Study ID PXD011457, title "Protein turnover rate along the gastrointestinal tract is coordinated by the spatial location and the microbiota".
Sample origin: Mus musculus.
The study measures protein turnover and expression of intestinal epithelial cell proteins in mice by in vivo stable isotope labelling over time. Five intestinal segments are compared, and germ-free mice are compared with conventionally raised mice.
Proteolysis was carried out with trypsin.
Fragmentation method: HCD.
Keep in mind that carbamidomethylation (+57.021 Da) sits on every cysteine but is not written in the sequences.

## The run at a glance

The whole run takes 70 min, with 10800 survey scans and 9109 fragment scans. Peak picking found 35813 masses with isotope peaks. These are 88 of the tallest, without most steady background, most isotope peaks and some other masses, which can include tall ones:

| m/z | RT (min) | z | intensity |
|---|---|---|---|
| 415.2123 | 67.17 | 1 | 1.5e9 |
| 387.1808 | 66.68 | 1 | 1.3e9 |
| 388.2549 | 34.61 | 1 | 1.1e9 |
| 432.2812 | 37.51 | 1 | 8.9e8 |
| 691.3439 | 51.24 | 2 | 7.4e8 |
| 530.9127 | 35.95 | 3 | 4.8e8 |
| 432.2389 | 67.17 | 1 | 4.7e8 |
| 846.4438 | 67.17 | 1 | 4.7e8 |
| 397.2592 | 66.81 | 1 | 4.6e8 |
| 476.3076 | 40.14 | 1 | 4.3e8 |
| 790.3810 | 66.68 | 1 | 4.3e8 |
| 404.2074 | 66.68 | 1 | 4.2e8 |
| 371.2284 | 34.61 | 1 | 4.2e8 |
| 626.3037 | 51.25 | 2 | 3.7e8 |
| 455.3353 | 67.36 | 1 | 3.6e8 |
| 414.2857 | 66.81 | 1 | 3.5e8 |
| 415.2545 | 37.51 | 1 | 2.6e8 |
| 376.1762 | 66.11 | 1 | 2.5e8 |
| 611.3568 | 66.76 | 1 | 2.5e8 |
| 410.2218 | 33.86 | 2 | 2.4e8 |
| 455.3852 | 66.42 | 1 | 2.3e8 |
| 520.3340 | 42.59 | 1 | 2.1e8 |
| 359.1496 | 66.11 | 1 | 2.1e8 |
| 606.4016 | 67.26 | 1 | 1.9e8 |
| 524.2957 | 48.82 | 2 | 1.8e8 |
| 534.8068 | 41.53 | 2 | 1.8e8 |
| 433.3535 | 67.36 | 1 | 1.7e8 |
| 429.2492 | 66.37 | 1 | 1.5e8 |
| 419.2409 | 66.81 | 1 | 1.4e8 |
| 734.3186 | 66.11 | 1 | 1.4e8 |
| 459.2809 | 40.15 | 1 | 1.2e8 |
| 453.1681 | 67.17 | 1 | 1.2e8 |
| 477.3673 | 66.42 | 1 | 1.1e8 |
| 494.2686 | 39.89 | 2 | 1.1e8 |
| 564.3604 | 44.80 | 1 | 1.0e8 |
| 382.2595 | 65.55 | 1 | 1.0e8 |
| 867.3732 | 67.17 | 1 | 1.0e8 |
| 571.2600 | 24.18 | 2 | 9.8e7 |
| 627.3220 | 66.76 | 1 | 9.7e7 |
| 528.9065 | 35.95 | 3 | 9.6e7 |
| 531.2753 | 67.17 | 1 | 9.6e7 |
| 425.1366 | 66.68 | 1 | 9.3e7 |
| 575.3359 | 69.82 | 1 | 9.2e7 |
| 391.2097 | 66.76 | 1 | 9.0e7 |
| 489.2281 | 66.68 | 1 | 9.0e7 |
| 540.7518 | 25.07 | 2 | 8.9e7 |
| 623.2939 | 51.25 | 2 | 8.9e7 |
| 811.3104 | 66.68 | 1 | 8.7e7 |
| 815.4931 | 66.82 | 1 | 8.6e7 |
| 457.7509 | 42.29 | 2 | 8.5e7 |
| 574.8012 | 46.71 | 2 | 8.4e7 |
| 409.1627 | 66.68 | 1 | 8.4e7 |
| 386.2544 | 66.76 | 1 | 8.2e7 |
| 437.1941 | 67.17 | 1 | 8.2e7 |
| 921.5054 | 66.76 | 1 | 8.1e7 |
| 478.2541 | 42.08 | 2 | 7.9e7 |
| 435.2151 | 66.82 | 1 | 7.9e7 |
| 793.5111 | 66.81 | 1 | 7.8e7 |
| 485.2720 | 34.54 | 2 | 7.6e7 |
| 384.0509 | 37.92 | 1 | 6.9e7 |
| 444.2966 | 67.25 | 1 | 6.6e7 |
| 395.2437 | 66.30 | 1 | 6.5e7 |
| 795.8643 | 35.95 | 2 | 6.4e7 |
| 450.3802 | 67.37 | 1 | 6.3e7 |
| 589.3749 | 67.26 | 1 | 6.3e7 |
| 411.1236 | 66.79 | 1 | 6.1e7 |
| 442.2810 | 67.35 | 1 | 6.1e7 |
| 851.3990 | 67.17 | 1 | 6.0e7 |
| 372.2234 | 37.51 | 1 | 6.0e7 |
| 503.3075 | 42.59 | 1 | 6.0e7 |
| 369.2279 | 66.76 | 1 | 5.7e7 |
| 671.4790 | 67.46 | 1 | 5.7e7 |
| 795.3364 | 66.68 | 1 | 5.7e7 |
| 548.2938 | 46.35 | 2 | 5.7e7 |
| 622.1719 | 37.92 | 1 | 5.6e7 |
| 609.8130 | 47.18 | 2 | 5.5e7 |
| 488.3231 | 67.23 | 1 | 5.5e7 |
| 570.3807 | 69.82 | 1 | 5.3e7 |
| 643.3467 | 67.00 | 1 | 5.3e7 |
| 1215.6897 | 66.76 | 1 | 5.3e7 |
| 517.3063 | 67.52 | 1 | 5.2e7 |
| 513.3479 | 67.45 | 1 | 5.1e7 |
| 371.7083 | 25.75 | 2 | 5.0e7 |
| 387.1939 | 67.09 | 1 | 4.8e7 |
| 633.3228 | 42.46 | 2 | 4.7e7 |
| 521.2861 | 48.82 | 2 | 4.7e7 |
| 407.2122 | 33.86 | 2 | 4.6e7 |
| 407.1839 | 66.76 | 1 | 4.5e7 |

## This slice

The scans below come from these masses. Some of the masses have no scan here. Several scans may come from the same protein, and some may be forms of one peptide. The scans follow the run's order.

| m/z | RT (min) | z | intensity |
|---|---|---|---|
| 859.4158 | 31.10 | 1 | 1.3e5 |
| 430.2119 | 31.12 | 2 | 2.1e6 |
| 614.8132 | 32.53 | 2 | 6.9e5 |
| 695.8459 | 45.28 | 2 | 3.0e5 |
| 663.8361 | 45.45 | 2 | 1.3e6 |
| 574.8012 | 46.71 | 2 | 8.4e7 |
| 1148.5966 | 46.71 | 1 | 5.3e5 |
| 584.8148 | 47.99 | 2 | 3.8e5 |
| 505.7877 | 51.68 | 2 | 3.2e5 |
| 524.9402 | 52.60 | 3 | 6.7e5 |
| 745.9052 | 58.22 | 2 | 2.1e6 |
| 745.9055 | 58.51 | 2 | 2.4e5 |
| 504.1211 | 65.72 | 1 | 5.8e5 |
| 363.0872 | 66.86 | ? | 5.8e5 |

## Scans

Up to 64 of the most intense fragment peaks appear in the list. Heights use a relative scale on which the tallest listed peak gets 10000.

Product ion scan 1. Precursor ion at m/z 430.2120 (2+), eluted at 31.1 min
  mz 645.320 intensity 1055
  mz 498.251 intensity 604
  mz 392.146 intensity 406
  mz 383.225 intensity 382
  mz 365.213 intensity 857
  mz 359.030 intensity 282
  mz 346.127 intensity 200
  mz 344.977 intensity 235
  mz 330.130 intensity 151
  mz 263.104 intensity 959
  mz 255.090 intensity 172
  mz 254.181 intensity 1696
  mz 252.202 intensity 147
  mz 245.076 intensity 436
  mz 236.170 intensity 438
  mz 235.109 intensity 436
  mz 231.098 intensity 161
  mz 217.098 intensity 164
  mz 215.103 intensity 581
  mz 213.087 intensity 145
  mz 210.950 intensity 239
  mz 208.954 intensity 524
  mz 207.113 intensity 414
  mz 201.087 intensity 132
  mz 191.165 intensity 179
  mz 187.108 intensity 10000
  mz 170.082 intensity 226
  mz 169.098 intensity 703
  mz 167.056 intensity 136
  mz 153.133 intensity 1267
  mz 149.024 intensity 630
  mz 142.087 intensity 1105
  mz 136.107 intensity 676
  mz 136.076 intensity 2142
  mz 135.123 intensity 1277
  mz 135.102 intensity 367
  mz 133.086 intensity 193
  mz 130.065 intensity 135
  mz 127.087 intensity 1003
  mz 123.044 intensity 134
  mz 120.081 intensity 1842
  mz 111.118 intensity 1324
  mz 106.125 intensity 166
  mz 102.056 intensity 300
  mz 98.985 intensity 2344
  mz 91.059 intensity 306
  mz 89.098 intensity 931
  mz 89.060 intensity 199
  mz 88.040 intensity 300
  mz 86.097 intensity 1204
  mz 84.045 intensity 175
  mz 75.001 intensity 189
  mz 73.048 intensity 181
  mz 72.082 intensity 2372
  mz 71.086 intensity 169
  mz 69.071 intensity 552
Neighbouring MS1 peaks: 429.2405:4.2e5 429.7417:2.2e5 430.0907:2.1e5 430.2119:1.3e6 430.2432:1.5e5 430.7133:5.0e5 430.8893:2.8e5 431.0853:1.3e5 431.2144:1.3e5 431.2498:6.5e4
Putative peptide: DVFDETK[Label:13C(6)]
Reliability: very strong
Fragment annotation:
72.082 immonium V
84.045 immonium E-H2O
88.040 a1
102.056 immonium E
120.081 immonium F
135.123 y1-H2O
136.107 y1-NH3
153.133 y1
187.108 a2
213.087 internal ET-H2O
215.103 b2
231.098 internal ET
235.109 internal FD-CO
236.170 y2-H2O
245.076 internal DE
254.181 y2
263.104 internal FD
346.127 internal DET
365.213 y3-H2O
383.225 y3
392.146 internal FDE
498.251 y4
645.320 y5

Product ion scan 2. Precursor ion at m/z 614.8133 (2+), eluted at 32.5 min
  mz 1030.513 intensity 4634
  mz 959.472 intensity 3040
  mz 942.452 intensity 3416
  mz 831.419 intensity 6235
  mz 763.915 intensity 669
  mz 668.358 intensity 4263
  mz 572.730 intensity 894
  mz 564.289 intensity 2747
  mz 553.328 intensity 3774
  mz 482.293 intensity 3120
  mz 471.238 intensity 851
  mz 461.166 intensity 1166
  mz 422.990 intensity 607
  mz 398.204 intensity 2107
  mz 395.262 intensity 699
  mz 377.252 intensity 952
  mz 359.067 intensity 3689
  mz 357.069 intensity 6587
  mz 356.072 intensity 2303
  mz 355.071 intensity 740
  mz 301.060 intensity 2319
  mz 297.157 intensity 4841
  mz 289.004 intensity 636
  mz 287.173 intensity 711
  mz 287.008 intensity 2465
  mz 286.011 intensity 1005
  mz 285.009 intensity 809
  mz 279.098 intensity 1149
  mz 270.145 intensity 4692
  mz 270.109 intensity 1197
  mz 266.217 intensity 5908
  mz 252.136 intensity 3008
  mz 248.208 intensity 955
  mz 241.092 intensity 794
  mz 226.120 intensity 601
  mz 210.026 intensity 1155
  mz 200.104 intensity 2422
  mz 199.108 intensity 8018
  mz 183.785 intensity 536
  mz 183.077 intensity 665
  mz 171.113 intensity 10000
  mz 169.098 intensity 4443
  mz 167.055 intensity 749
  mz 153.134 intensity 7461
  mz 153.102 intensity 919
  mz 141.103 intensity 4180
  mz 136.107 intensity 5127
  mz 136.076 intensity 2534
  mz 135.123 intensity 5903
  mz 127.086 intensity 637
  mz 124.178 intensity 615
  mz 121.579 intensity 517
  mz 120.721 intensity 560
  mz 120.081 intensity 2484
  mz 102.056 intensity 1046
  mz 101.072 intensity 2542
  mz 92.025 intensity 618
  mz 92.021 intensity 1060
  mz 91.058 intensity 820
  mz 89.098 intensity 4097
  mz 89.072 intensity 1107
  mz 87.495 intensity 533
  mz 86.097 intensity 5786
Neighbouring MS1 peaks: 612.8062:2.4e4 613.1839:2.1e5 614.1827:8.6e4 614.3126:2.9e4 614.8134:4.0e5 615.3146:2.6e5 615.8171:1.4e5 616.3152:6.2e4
Putative peptide: TPAQYDASELK[Label:13C(6)]
Reliability: very strong
Fragment annotation:
86.097 immonium L/I
101.072 immonium Q
102.056 immonium E
135.123 y1-H2O
136.076 immonium Y
136.107 y1-NH3
141.103 internal PA-CO
153.134 y1
169.098 internal PA
171.113 a2
199.108 b2
200.104 internal AQ
248.208 y2-H2O
252.136 b3-H2O
266.217 y2
270.145 b3
279.098 internal YD
297.157 internal PAQ
377.252 y3-H2O
395.262 y3
398.204 b4
471.238 y8-H2O 2+
482.293 y4
553.328 y5
564.289 y10 2+
668.358 y6
831.419 y7
942.452 y8-NH3
959.472 y8
1030.513 y9

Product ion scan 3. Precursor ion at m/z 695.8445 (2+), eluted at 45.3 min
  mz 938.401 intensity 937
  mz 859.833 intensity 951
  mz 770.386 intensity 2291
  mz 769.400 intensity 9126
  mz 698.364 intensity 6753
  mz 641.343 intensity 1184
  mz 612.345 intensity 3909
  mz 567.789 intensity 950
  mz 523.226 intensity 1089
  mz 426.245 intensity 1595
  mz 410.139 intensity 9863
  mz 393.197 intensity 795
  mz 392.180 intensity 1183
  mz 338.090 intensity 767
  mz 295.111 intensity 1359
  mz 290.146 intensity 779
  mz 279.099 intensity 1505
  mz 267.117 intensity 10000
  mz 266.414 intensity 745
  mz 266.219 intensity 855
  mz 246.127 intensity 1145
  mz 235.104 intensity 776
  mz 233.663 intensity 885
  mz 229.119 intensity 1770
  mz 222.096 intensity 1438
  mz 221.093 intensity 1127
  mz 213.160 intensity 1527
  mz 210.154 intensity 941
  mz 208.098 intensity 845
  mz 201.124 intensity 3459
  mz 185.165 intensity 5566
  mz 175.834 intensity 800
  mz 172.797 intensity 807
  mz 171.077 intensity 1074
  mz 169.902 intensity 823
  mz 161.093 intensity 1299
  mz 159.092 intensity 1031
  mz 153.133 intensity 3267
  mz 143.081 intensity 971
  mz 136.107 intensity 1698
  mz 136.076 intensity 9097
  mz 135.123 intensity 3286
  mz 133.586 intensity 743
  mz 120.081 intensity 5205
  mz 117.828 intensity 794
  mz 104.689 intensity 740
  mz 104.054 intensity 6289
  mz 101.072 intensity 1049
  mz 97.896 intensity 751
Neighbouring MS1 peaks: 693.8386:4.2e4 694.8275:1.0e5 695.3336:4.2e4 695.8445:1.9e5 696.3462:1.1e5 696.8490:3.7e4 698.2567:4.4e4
Putative peptide: MYDLVAGSQCLK[Label:13C(6)]
Reliability: very strong
Fragment annotation:
101.072 immonium Q
104.054 immonium M
135.123 y1-H2O
136.076 immonium Y
136.107 y1-NH3
153.133 y1
185.165 internal LV-CO
201.124 internal DL-CO
213.160 internal LV
229.119 internal DL
266.219 y2
267.117 a2
279.099 internal YD
295.111 b2
410.139 b3
426.245 y3
523.226 b4
641.343 y5
698.364 y6
769.400 y7

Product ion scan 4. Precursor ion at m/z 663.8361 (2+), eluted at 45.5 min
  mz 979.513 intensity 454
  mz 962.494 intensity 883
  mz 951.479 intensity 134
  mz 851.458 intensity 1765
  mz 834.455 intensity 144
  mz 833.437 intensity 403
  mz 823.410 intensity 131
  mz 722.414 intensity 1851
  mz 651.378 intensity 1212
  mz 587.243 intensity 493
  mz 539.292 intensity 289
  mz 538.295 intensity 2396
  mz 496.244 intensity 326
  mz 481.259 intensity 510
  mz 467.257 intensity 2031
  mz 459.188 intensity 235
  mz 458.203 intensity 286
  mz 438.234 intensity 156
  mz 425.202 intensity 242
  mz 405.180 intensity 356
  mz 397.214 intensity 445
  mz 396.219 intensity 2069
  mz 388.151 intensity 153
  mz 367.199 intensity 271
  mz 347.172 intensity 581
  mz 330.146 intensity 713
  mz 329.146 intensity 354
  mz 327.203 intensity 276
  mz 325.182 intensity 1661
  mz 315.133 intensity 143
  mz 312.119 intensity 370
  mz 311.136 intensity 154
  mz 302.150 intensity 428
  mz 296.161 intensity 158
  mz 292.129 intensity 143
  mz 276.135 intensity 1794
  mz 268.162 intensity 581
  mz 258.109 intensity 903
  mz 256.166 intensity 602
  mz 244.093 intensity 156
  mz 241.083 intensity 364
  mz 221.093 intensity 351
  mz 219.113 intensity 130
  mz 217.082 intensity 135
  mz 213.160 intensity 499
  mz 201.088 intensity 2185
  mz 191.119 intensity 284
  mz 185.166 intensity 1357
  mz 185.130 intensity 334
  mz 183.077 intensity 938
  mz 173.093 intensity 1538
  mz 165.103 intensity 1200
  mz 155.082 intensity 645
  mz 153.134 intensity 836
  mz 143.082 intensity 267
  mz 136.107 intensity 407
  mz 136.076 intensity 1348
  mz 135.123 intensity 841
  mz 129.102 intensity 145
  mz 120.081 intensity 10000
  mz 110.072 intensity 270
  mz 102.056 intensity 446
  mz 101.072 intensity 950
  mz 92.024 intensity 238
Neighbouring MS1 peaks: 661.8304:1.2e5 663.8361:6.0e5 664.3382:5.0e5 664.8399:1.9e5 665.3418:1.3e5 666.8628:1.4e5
Putative peptide: EAFQEALAAAGDK[Label:13C(6)]
Reliability: very strong
Fragment annotation:
101.072 immonium Q
102.056 a1
120.081 immonium F
135.123 y1-H2O
136.107 y1-NH3
143.082 internal AA
153.134 y1
173.093 a2
183.077 b2-H2O
185.130 internal AL
191.119 internal AF-CO
201.088 b2
219.113 internal AF
244.093 internal AGD
256.166 internal ALA
258.109 internal QE
268.162 y2
276.135 internal FQ
311.136 internal QEA-H2O
315.133 internal AAGD
325.182 y3
327.203 internal ALAA
329.146 internal QEA
330.146 b3-H2O
347.172 internal AFQ
396.219 y4
405.180 internal FQE
458.203 b4-H2O
459.188 b4-NH3
467.257 y5
481.259 y10-H2O 2+
538.295 y6
587.243 b5-H2O
651.378 y7
722.414 y8
851.458 y9
962.494 y10-NH3
979.513 y10

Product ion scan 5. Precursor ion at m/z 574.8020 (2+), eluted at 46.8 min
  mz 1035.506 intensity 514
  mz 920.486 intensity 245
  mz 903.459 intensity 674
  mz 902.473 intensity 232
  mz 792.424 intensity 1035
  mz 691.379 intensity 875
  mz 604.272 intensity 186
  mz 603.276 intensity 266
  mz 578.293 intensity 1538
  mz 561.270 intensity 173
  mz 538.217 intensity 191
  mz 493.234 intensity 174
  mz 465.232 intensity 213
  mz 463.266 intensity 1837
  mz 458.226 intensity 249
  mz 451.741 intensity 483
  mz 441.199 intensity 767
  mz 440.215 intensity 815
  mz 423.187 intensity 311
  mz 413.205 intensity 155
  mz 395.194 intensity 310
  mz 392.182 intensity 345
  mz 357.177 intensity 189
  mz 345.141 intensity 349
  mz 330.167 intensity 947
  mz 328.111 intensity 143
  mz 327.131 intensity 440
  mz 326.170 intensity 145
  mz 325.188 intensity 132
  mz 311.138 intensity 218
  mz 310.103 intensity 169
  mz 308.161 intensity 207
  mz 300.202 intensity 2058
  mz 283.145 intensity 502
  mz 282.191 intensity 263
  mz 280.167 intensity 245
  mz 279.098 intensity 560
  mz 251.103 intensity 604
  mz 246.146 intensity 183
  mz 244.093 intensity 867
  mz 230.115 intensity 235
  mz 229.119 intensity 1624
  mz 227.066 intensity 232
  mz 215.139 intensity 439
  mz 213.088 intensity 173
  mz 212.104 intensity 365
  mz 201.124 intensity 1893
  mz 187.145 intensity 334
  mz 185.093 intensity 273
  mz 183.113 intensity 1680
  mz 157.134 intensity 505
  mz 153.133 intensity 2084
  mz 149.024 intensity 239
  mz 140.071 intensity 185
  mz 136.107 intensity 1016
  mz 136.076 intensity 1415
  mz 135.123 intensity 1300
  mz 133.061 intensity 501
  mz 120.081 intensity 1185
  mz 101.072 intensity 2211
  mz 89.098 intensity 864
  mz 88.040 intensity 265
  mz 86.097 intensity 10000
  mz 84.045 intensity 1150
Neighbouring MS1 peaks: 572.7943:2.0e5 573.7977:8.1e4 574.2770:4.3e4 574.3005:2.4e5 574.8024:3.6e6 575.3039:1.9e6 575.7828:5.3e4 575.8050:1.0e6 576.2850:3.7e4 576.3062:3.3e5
Putative peptide: LDQTLDYFK[Label:13C(6)]
Reliability: very strong
Fragment annotation:
84.045 immonium Q-NH3
86.097 immonium L/I
88.040 immonium D
101.072 immonium Q
120.081 immonium F
135.123 y1-H2O
136.076 immonium Y
136.107 y1-NH3
153.133 y1
187.145 internal TL-CO
201.124 a2
212.104 internal QT-H2O
215.139 internal TL
229.119 b2
230.115 internal QT
244.093 internal DQ
251.103 internal DY-CO
279.098 internal DY
282.191 y2-H2O
283.145 internal YF-CO
300.202 y2
311.138 internal YF
327.131 internal DQT-H2O
330.167 internal TLD
345.141 internal DQT
357.177 b3
392.182 internal LDY
440.215 b4-H2O
441.199 b4-NH3
451.741 y7-H2O 2+
458.226 b4
463.266 y3
493.234 internal TLDY
561.270 y4-NH3
578.293 y4
691.379 y5
792.424 y6
902.473 y7-H2O
903.459 y7-NH3
920.486 y7
1035.506 y8

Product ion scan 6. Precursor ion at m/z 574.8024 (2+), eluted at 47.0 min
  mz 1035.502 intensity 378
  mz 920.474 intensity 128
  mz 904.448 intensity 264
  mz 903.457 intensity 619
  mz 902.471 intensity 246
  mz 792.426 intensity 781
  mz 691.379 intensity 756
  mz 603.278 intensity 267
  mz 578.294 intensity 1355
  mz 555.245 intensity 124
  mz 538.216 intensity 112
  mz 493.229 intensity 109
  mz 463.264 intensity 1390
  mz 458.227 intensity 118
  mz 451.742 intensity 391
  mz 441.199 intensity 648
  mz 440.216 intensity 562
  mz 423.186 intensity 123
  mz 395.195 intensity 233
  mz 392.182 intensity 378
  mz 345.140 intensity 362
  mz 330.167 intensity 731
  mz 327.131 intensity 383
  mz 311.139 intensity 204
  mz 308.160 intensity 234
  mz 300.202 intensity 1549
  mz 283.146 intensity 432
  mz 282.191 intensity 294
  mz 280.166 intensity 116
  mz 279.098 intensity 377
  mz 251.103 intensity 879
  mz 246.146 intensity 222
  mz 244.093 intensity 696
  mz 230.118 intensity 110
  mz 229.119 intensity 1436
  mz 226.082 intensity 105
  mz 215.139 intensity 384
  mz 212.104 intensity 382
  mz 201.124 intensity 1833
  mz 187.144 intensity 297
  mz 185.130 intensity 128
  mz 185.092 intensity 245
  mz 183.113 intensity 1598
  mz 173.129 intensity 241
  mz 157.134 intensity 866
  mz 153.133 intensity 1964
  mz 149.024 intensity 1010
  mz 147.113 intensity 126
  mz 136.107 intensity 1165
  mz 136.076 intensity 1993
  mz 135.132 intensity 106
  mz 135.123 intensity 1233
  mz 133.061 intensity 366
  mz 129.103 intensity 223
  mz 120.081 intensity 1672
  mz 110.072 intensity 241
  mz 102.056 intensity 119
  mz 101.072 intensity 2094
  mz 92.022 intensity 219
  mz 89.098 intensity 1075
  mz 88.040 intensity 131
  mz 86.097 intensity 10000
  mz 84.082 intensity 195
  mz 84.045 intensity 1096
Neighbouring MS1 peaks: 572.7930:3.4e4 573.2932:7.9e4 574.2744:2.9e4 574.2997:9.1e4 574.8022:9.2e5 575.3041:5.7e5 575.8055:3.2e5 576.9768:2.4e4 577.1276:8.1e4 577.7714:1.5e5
The same precursor as scan 5 and at about the same time. Shared peaks include that scan's b4, y1, y2, y3, y4, y5, y6 and y8.
Putative peptide: LDQTLDYFK[Label:13C(6)]
Reliability: very strong
Fragment annotation:
84.045 immonium Q-NH3
86.097 immonium L/I
88.040 immonium D
101.072 immonium Q
120.081 immonium F
135.123 y1-H2O
136.076 immonium Y
136.107 y1-NH3
153.133 y1
187.144 internal TL-CO
201.124 a2
215.139 internal TL
229.119 b2
244.093 internal DQ
251.103 internal DY-CO
279.098 internal DY
282.191 y2-H2O
283.146 internal YF-CO
300.202 y2
311.139 internal YF
327.131 internal DQT-H2O
330.167 internal TLD
345.140 internal DQT
392.182 internal LDY
440.216 b4-H2O
441.199 b4-NH3
451.742 y7-H2O 2+
458.227 b4
463.264 y3
493.229 internal TLDY
578.294 y4
691.379 y5
792.426 y6
902.471 y7-H2O
903.457 y7-NH3
1035.502 y8

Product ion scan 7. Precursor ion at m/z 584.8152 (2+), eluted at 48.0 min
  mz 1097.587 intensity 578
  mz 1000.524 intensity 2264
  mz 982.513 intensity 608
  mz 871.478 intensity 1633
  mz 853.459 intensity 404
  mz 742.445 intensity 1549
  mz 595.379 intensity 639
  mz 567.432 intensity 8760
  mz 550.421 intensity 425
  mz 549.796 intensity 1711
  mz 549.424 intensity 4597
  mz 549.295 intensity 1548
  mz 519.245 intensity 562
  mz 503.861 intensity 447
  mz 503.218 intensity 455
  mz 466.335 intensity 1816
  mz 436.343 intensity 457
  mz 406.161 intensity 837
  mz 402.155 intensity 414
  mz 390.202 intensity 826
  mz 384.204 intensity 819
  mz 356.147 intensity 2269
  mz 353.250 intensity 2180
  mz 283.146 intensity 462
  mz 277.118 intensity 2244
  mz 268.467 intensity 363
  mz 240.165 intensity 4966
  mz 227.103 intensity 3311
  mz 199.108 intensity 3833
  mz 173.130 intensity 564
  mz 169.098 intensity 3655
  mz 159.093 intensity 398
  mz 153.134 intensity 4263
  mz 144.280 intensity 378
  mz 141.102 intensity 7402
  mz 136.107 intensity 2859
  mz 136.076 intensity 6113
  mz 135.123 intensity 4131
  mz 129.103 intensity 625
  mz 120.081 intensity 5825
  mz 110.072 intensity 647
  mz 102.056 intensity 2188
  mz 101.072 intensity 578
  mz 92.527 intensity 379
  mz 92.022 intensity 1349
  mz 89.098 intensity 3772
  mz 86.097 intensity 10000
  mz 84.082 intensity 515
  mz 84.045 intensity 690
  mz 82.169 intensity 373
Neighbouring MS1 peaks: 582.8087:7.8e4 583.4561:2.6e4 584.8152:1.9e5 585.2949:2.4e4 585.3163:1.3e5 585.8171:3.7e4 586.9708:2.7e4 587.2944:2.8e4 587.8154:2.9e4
Putative peptide: APEEFELLSK[Label:13C(6)]
Reliability: very strong
Fragment annotation:
84.045 immonium E-H2O
86.097 immonium L/I
102.056 immonium E
120.081 immonium F
135.123 y1-H2O
136.107 y1-NH3
141.102 a2
153.134 y1
169.098 b2
199.108 internal PE-CO
227.103 internal PE
240.165 y2
277.118 internal EF
353.250 y3
356.147 internal PEE
390.202 internal FEL
406.161 internal EEF
466.335 y4
503.218 internal PEEF
519.245 internal EFEL
549.295 y9 2+
549.796 y9 2+ isotope
595.379 y5
742.445 y6
871.478 y7
982.513 y8-H2O
1000.524 y8
1097.587 y9

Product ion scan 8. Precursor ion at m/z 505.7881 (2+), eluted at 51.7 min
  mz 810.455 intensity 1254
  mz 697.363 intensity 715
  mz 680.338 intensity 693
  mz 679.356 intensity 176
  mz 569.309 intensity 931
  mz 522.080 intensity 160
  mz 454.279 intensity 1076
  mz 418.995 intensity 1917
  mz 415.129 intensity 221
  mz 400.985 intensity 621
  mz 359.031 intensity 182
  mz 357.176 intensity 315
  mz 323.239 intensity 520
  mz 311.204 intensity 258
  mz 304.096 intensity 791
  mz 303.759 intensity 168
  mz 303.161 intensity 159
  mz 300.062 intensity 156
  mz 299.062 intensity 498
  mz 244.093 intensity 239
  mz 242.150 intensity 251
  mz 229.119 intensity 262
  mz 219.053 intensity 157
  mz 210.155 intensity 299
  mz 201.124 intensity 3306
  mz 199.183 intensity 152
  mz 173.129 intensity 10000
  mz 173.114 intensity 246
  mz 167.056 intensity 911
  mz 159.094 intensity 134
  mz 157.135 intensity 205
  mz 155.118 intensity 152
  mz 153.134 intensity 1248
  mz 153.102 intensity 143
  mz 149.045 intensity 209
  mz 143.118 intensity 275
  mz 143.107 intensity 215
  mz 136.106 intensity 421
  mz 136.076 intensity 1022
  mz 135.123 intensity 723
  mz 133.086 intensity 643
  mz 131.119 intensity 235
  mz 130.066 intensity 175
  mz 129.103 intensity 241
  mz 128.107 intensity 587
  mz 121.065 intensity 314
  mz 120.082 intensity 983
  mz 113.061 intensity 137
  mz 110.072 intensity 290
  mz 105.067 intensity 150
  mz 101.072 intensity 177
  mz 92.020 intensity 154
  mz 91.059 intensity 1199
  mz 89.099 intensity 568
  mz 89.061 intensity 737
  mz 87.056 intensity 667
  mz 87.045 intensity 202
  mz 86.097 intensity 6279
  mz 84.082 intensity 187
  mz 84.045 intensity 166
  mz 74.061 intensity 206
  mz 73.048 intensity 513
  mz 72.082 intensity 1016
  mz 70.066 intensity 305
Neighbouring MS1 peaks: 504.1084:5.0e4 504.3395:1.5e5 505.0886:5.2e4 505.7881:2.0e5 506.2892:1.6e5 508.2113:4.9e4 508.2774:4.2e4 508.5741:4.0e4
Putative peptide: SILQDMGIK[Label:13C(6)]
Reliability: very strong
Fragment annotation:
84.045 immonium Q-NH3
86.097 immonium L/I
101.072 immonium Q
135.123 y1-H2O
136.106 y1-NH3
153.134 y1
173.129 a2
201.124 b2
242.150 internal LQ
244.093 internal QD
304.096 internal DMG
323.239 y3
357.176 internal LQD
454.279 y4
569.309 y5
679.356 y6-H2O
680.338 y6-NH3
697.363 y6
810.455 y7

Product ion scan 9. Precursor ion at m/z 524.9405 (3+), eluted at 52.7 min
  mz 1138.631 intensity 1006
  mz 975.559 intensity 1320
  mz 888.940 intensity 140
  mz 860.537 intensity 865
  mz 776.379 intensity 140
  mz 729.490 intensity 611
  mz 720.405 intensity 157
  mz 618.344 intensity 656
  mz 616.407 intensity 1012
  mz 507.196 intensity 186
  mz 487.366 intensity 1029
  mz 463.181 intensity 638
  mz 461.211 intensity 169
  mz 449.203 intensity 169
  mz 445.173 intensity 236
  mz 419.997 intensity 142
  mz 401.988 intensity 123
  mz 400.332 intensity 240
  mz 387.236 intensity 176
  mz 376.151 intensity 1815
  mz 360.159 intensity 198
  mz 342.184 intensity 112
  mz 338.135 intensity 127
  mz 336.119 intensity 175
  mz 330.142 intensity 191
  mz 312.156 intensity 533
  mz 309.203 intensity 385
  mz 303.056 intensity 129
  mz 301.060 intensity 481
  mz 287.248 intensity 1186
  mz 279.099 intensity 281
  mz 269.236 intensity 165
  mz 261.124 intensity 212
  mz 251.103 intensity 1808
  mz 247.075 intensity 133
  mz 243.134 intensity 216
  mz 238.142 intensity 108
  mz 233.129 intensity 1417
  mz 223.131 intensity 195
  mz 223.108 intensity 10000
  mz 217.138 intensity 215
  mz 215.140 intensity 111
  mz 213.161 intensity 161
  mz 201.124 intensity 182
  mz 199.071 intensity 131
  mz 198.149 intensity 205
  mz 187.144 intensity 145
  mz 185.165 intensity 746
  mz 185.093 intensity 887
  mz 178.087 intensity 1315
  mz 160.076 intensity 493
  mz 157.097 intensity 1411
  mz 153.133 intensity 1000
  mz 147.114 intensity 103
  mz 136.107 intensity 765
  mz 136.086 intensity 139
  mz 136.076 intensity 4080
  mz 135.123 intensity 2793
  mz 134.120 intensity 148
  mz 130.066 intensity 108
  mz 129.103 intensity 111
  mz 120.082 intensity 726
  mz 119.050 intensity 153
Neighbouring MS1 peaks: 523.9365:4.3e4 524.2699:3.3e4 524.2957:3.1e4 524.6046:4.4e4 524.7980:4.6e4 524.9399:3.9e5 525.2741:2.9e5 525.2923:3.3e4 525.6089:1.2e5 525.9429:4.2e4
Putative peptide: SYSPYDMLESIK[Label:13C(6)]K[Label:13C(6)]
Reliability: very strong
Fragment annotation:
135.123 y1-H2O
136.076 immonium Y
136.107 y1-NH3
153.133 y1
157.097 internal SP-CO
185.093 internal SP
201.124 internal SI
215.140 internal LE-CO
223.108 a2
233.129 internal PY-CO
243.134 internal LE
247.075 internal DM
251.103 b2
261.124 internal PY
269.236 y2-H2O
279.099 internal YD
287.248 y2
338.135 b3
360.159 internal DML
376.151 internal PYD
400.332 y3
461.211 internal MLES
463.181 internal SPYD
487.366 y4
616.407 y5
618.344 y10 2+
729.490 y6
860.537 y7
975.559 y8
1138.631 y9

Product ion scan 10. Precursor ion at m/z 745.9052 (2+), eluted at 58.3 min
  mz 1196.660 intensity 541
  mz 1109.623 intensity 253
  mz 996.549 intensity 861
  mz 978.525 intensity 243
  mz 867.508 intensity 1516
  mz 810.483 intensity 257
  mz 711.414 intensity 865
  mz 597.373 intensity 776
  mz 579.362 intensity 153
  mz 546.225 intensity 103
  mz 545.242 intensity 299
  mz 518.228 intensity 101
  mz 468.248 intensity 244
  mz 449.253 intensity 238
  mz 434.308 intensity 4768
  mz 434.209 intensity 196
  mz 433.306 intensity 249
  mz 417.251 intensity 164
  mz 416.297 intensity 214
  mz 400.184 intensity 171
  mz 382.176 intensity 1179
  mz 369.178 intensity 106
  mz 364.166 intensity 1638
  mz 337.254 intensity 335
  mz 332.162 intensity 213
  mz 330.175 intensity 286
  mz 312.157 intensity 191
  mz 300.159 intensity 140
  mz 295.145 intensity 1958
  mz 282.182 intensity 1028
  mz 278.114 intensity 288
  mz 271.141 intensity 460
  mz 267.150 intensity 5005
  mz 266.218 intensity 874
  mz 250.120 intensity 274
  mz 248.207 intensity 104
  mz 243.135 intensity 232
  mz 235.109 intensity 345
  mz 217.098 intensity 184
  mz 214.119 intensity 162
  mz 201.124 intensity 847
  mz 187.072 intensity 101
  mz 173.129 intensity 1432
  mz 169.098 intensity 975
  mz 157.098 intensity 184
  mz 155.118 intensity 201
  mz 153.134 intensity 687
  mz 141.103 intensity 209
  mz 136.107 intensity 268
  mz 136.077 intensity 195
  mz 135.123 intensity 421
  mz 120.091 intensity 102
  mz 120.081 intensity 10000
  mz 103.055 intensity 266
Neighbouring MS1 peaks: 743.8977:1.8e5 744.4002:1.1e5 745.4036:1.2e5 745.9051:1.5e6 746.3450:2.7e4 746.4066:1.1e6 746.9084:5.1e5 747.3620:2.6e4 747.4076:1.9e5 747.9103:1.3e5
Putative peptide: FFSLEGVNYPALK[Label:13C(6)]
Reliability: very strong
Fragment annotation:
120.081 immonium F
135.123 y1-H2O
136.077 immonium Y
136.107 y1-NH3
141.103 internal PA-CO
153.134 y1
157.098 internal GV
169.098 internal PA
173.129 internal SL-CO
187.072 internal EG
201.124 internal SL
214.119 internal VN
217.098 internal FS-H2O
235.109 internal FS
243.135 internal LE
248.207 y2-H2O
250.120 internal NY-CO
266.218 y2
267.150 a2
271.141 internal GVN
278.114 internal NY
282.182 internal PAL
295.145 b2
300.159 internal LEG
332.162 internal YPA
337.254 y3
364.166 b3-H2O
382.176 b3
400.184 internal EGVN
416.297 y4-H2O
434.308 y4
597.373 y5
711.414 y6
810.483 y7
867.508 y8
996.549 y9
1109.623 y10
1196.660 y11

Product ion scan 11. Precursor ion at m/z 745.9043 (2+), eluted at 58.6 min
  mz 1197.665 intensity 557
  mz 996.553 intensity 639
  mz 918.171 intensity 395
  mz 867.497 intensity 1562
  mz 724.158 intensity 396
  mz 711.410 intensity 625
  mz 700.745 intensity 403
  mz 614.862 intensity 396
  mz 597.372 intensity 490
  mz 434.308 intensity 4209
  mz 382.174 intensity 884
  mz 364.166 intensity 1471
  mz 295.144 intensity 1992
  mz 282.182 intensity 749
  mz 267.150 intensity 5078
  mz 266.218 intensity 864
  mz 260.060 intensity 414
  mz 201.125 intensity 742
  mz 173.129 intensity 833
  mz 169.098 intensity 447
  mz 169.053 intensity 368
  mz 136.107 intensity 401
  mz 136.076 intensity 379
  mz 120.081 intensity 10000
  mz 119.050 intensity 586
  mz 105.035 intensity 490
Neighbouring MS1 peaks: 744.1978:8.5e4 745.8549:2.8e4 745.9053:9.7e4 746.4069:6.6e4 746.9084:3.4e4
The same precursor as scan 10 and at about the same time. Recurring here: scan 10's b2, b3, y2, y4, y5, y6, y8 and y9.
Putative peptide: FFSLEGVNYPALK[Label:13C(6)]
Reliability: very strong
Fragment annotation:
120.081 immonium F
136.076 immonium Y
136.107 y1-NH3
169.098 internal PA
173.129 internal SL-CO
201.125 internal SL
266.218 y2
267.150 a2
282.182 internal PAL
295.144 b2
364.166 b3-H2O
382.174 b3
434.308 y4
597.372 y5
711.410 y6
867.497 y8
996.553 y9

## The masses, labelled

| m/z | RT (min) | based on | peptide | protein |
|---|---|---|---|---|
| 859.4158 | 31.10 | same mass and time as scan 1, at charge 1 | DVFDETK[Label:13C(6)] | Serpinb12 |
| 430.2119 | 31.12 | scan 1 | DVFDETK[Label:13C(6)] | Serpinb12 |
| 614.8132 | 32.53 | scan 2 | TPAQYDASELK[Label:13C(6)] | Anxa2 |
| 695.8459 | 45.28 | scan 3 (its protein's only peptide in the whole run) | MYDLVAGSQCLK[Label:13C(6)] | Gpd2 (rests on one peptide) |
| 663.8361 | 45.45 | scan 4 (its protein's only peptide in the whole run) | EAFQEALAAAGDK[Label:13C(6)] | Txn (rests on one peptide) |
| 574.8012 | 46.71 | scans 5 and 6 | LDQTLDYFK[Label:13C(6)] | Cdhr5 |
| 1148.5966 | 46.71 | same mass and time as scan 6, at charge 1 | LDQTLDYFK[Label:13C(6)] | Cdhr5 |
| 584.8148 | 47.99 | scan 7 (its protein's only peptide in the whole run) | APEEFELLSK[Label:13C(6)] | Tmlhe (rests on one peptide) |
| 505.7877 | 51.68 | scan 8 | SILQDMGIK[Label:13C(6)] | Serpinb12 |
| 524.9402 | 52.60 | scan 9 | SYSPYDMLESIK[Label:13C(6)]K[Label:13C(6)] | Anxa2 |
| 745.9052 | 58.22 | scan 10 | FFSLEGVNYPALK[Label:13C(6)] | Cdhr5 |
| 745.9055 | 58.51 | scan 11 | FFSLEGVNYPALK[Label:13C(6)] | Cdhr5 |
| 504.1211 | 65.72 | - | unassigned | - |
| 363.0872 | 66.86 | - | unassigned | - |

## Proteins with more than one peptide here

- Scans 1 and 8: 2 peptides of Serpin B12 (Serpinb12, Q9D7P9). These scans cover residues 330-345 of its 423 residues.
- Scans 2 and 9: 2 peptides of Annexin A2 (Anxa2, P07356). These scans cover residues 105-115 and 234-246 of its 339 residues.
- Scans 5, 6, 10 and 11: 2 peptides of Cadherin-related family member 5 (Cdhr5, Q8VHF2). These scans cover residues 177-198 of its 831 residues.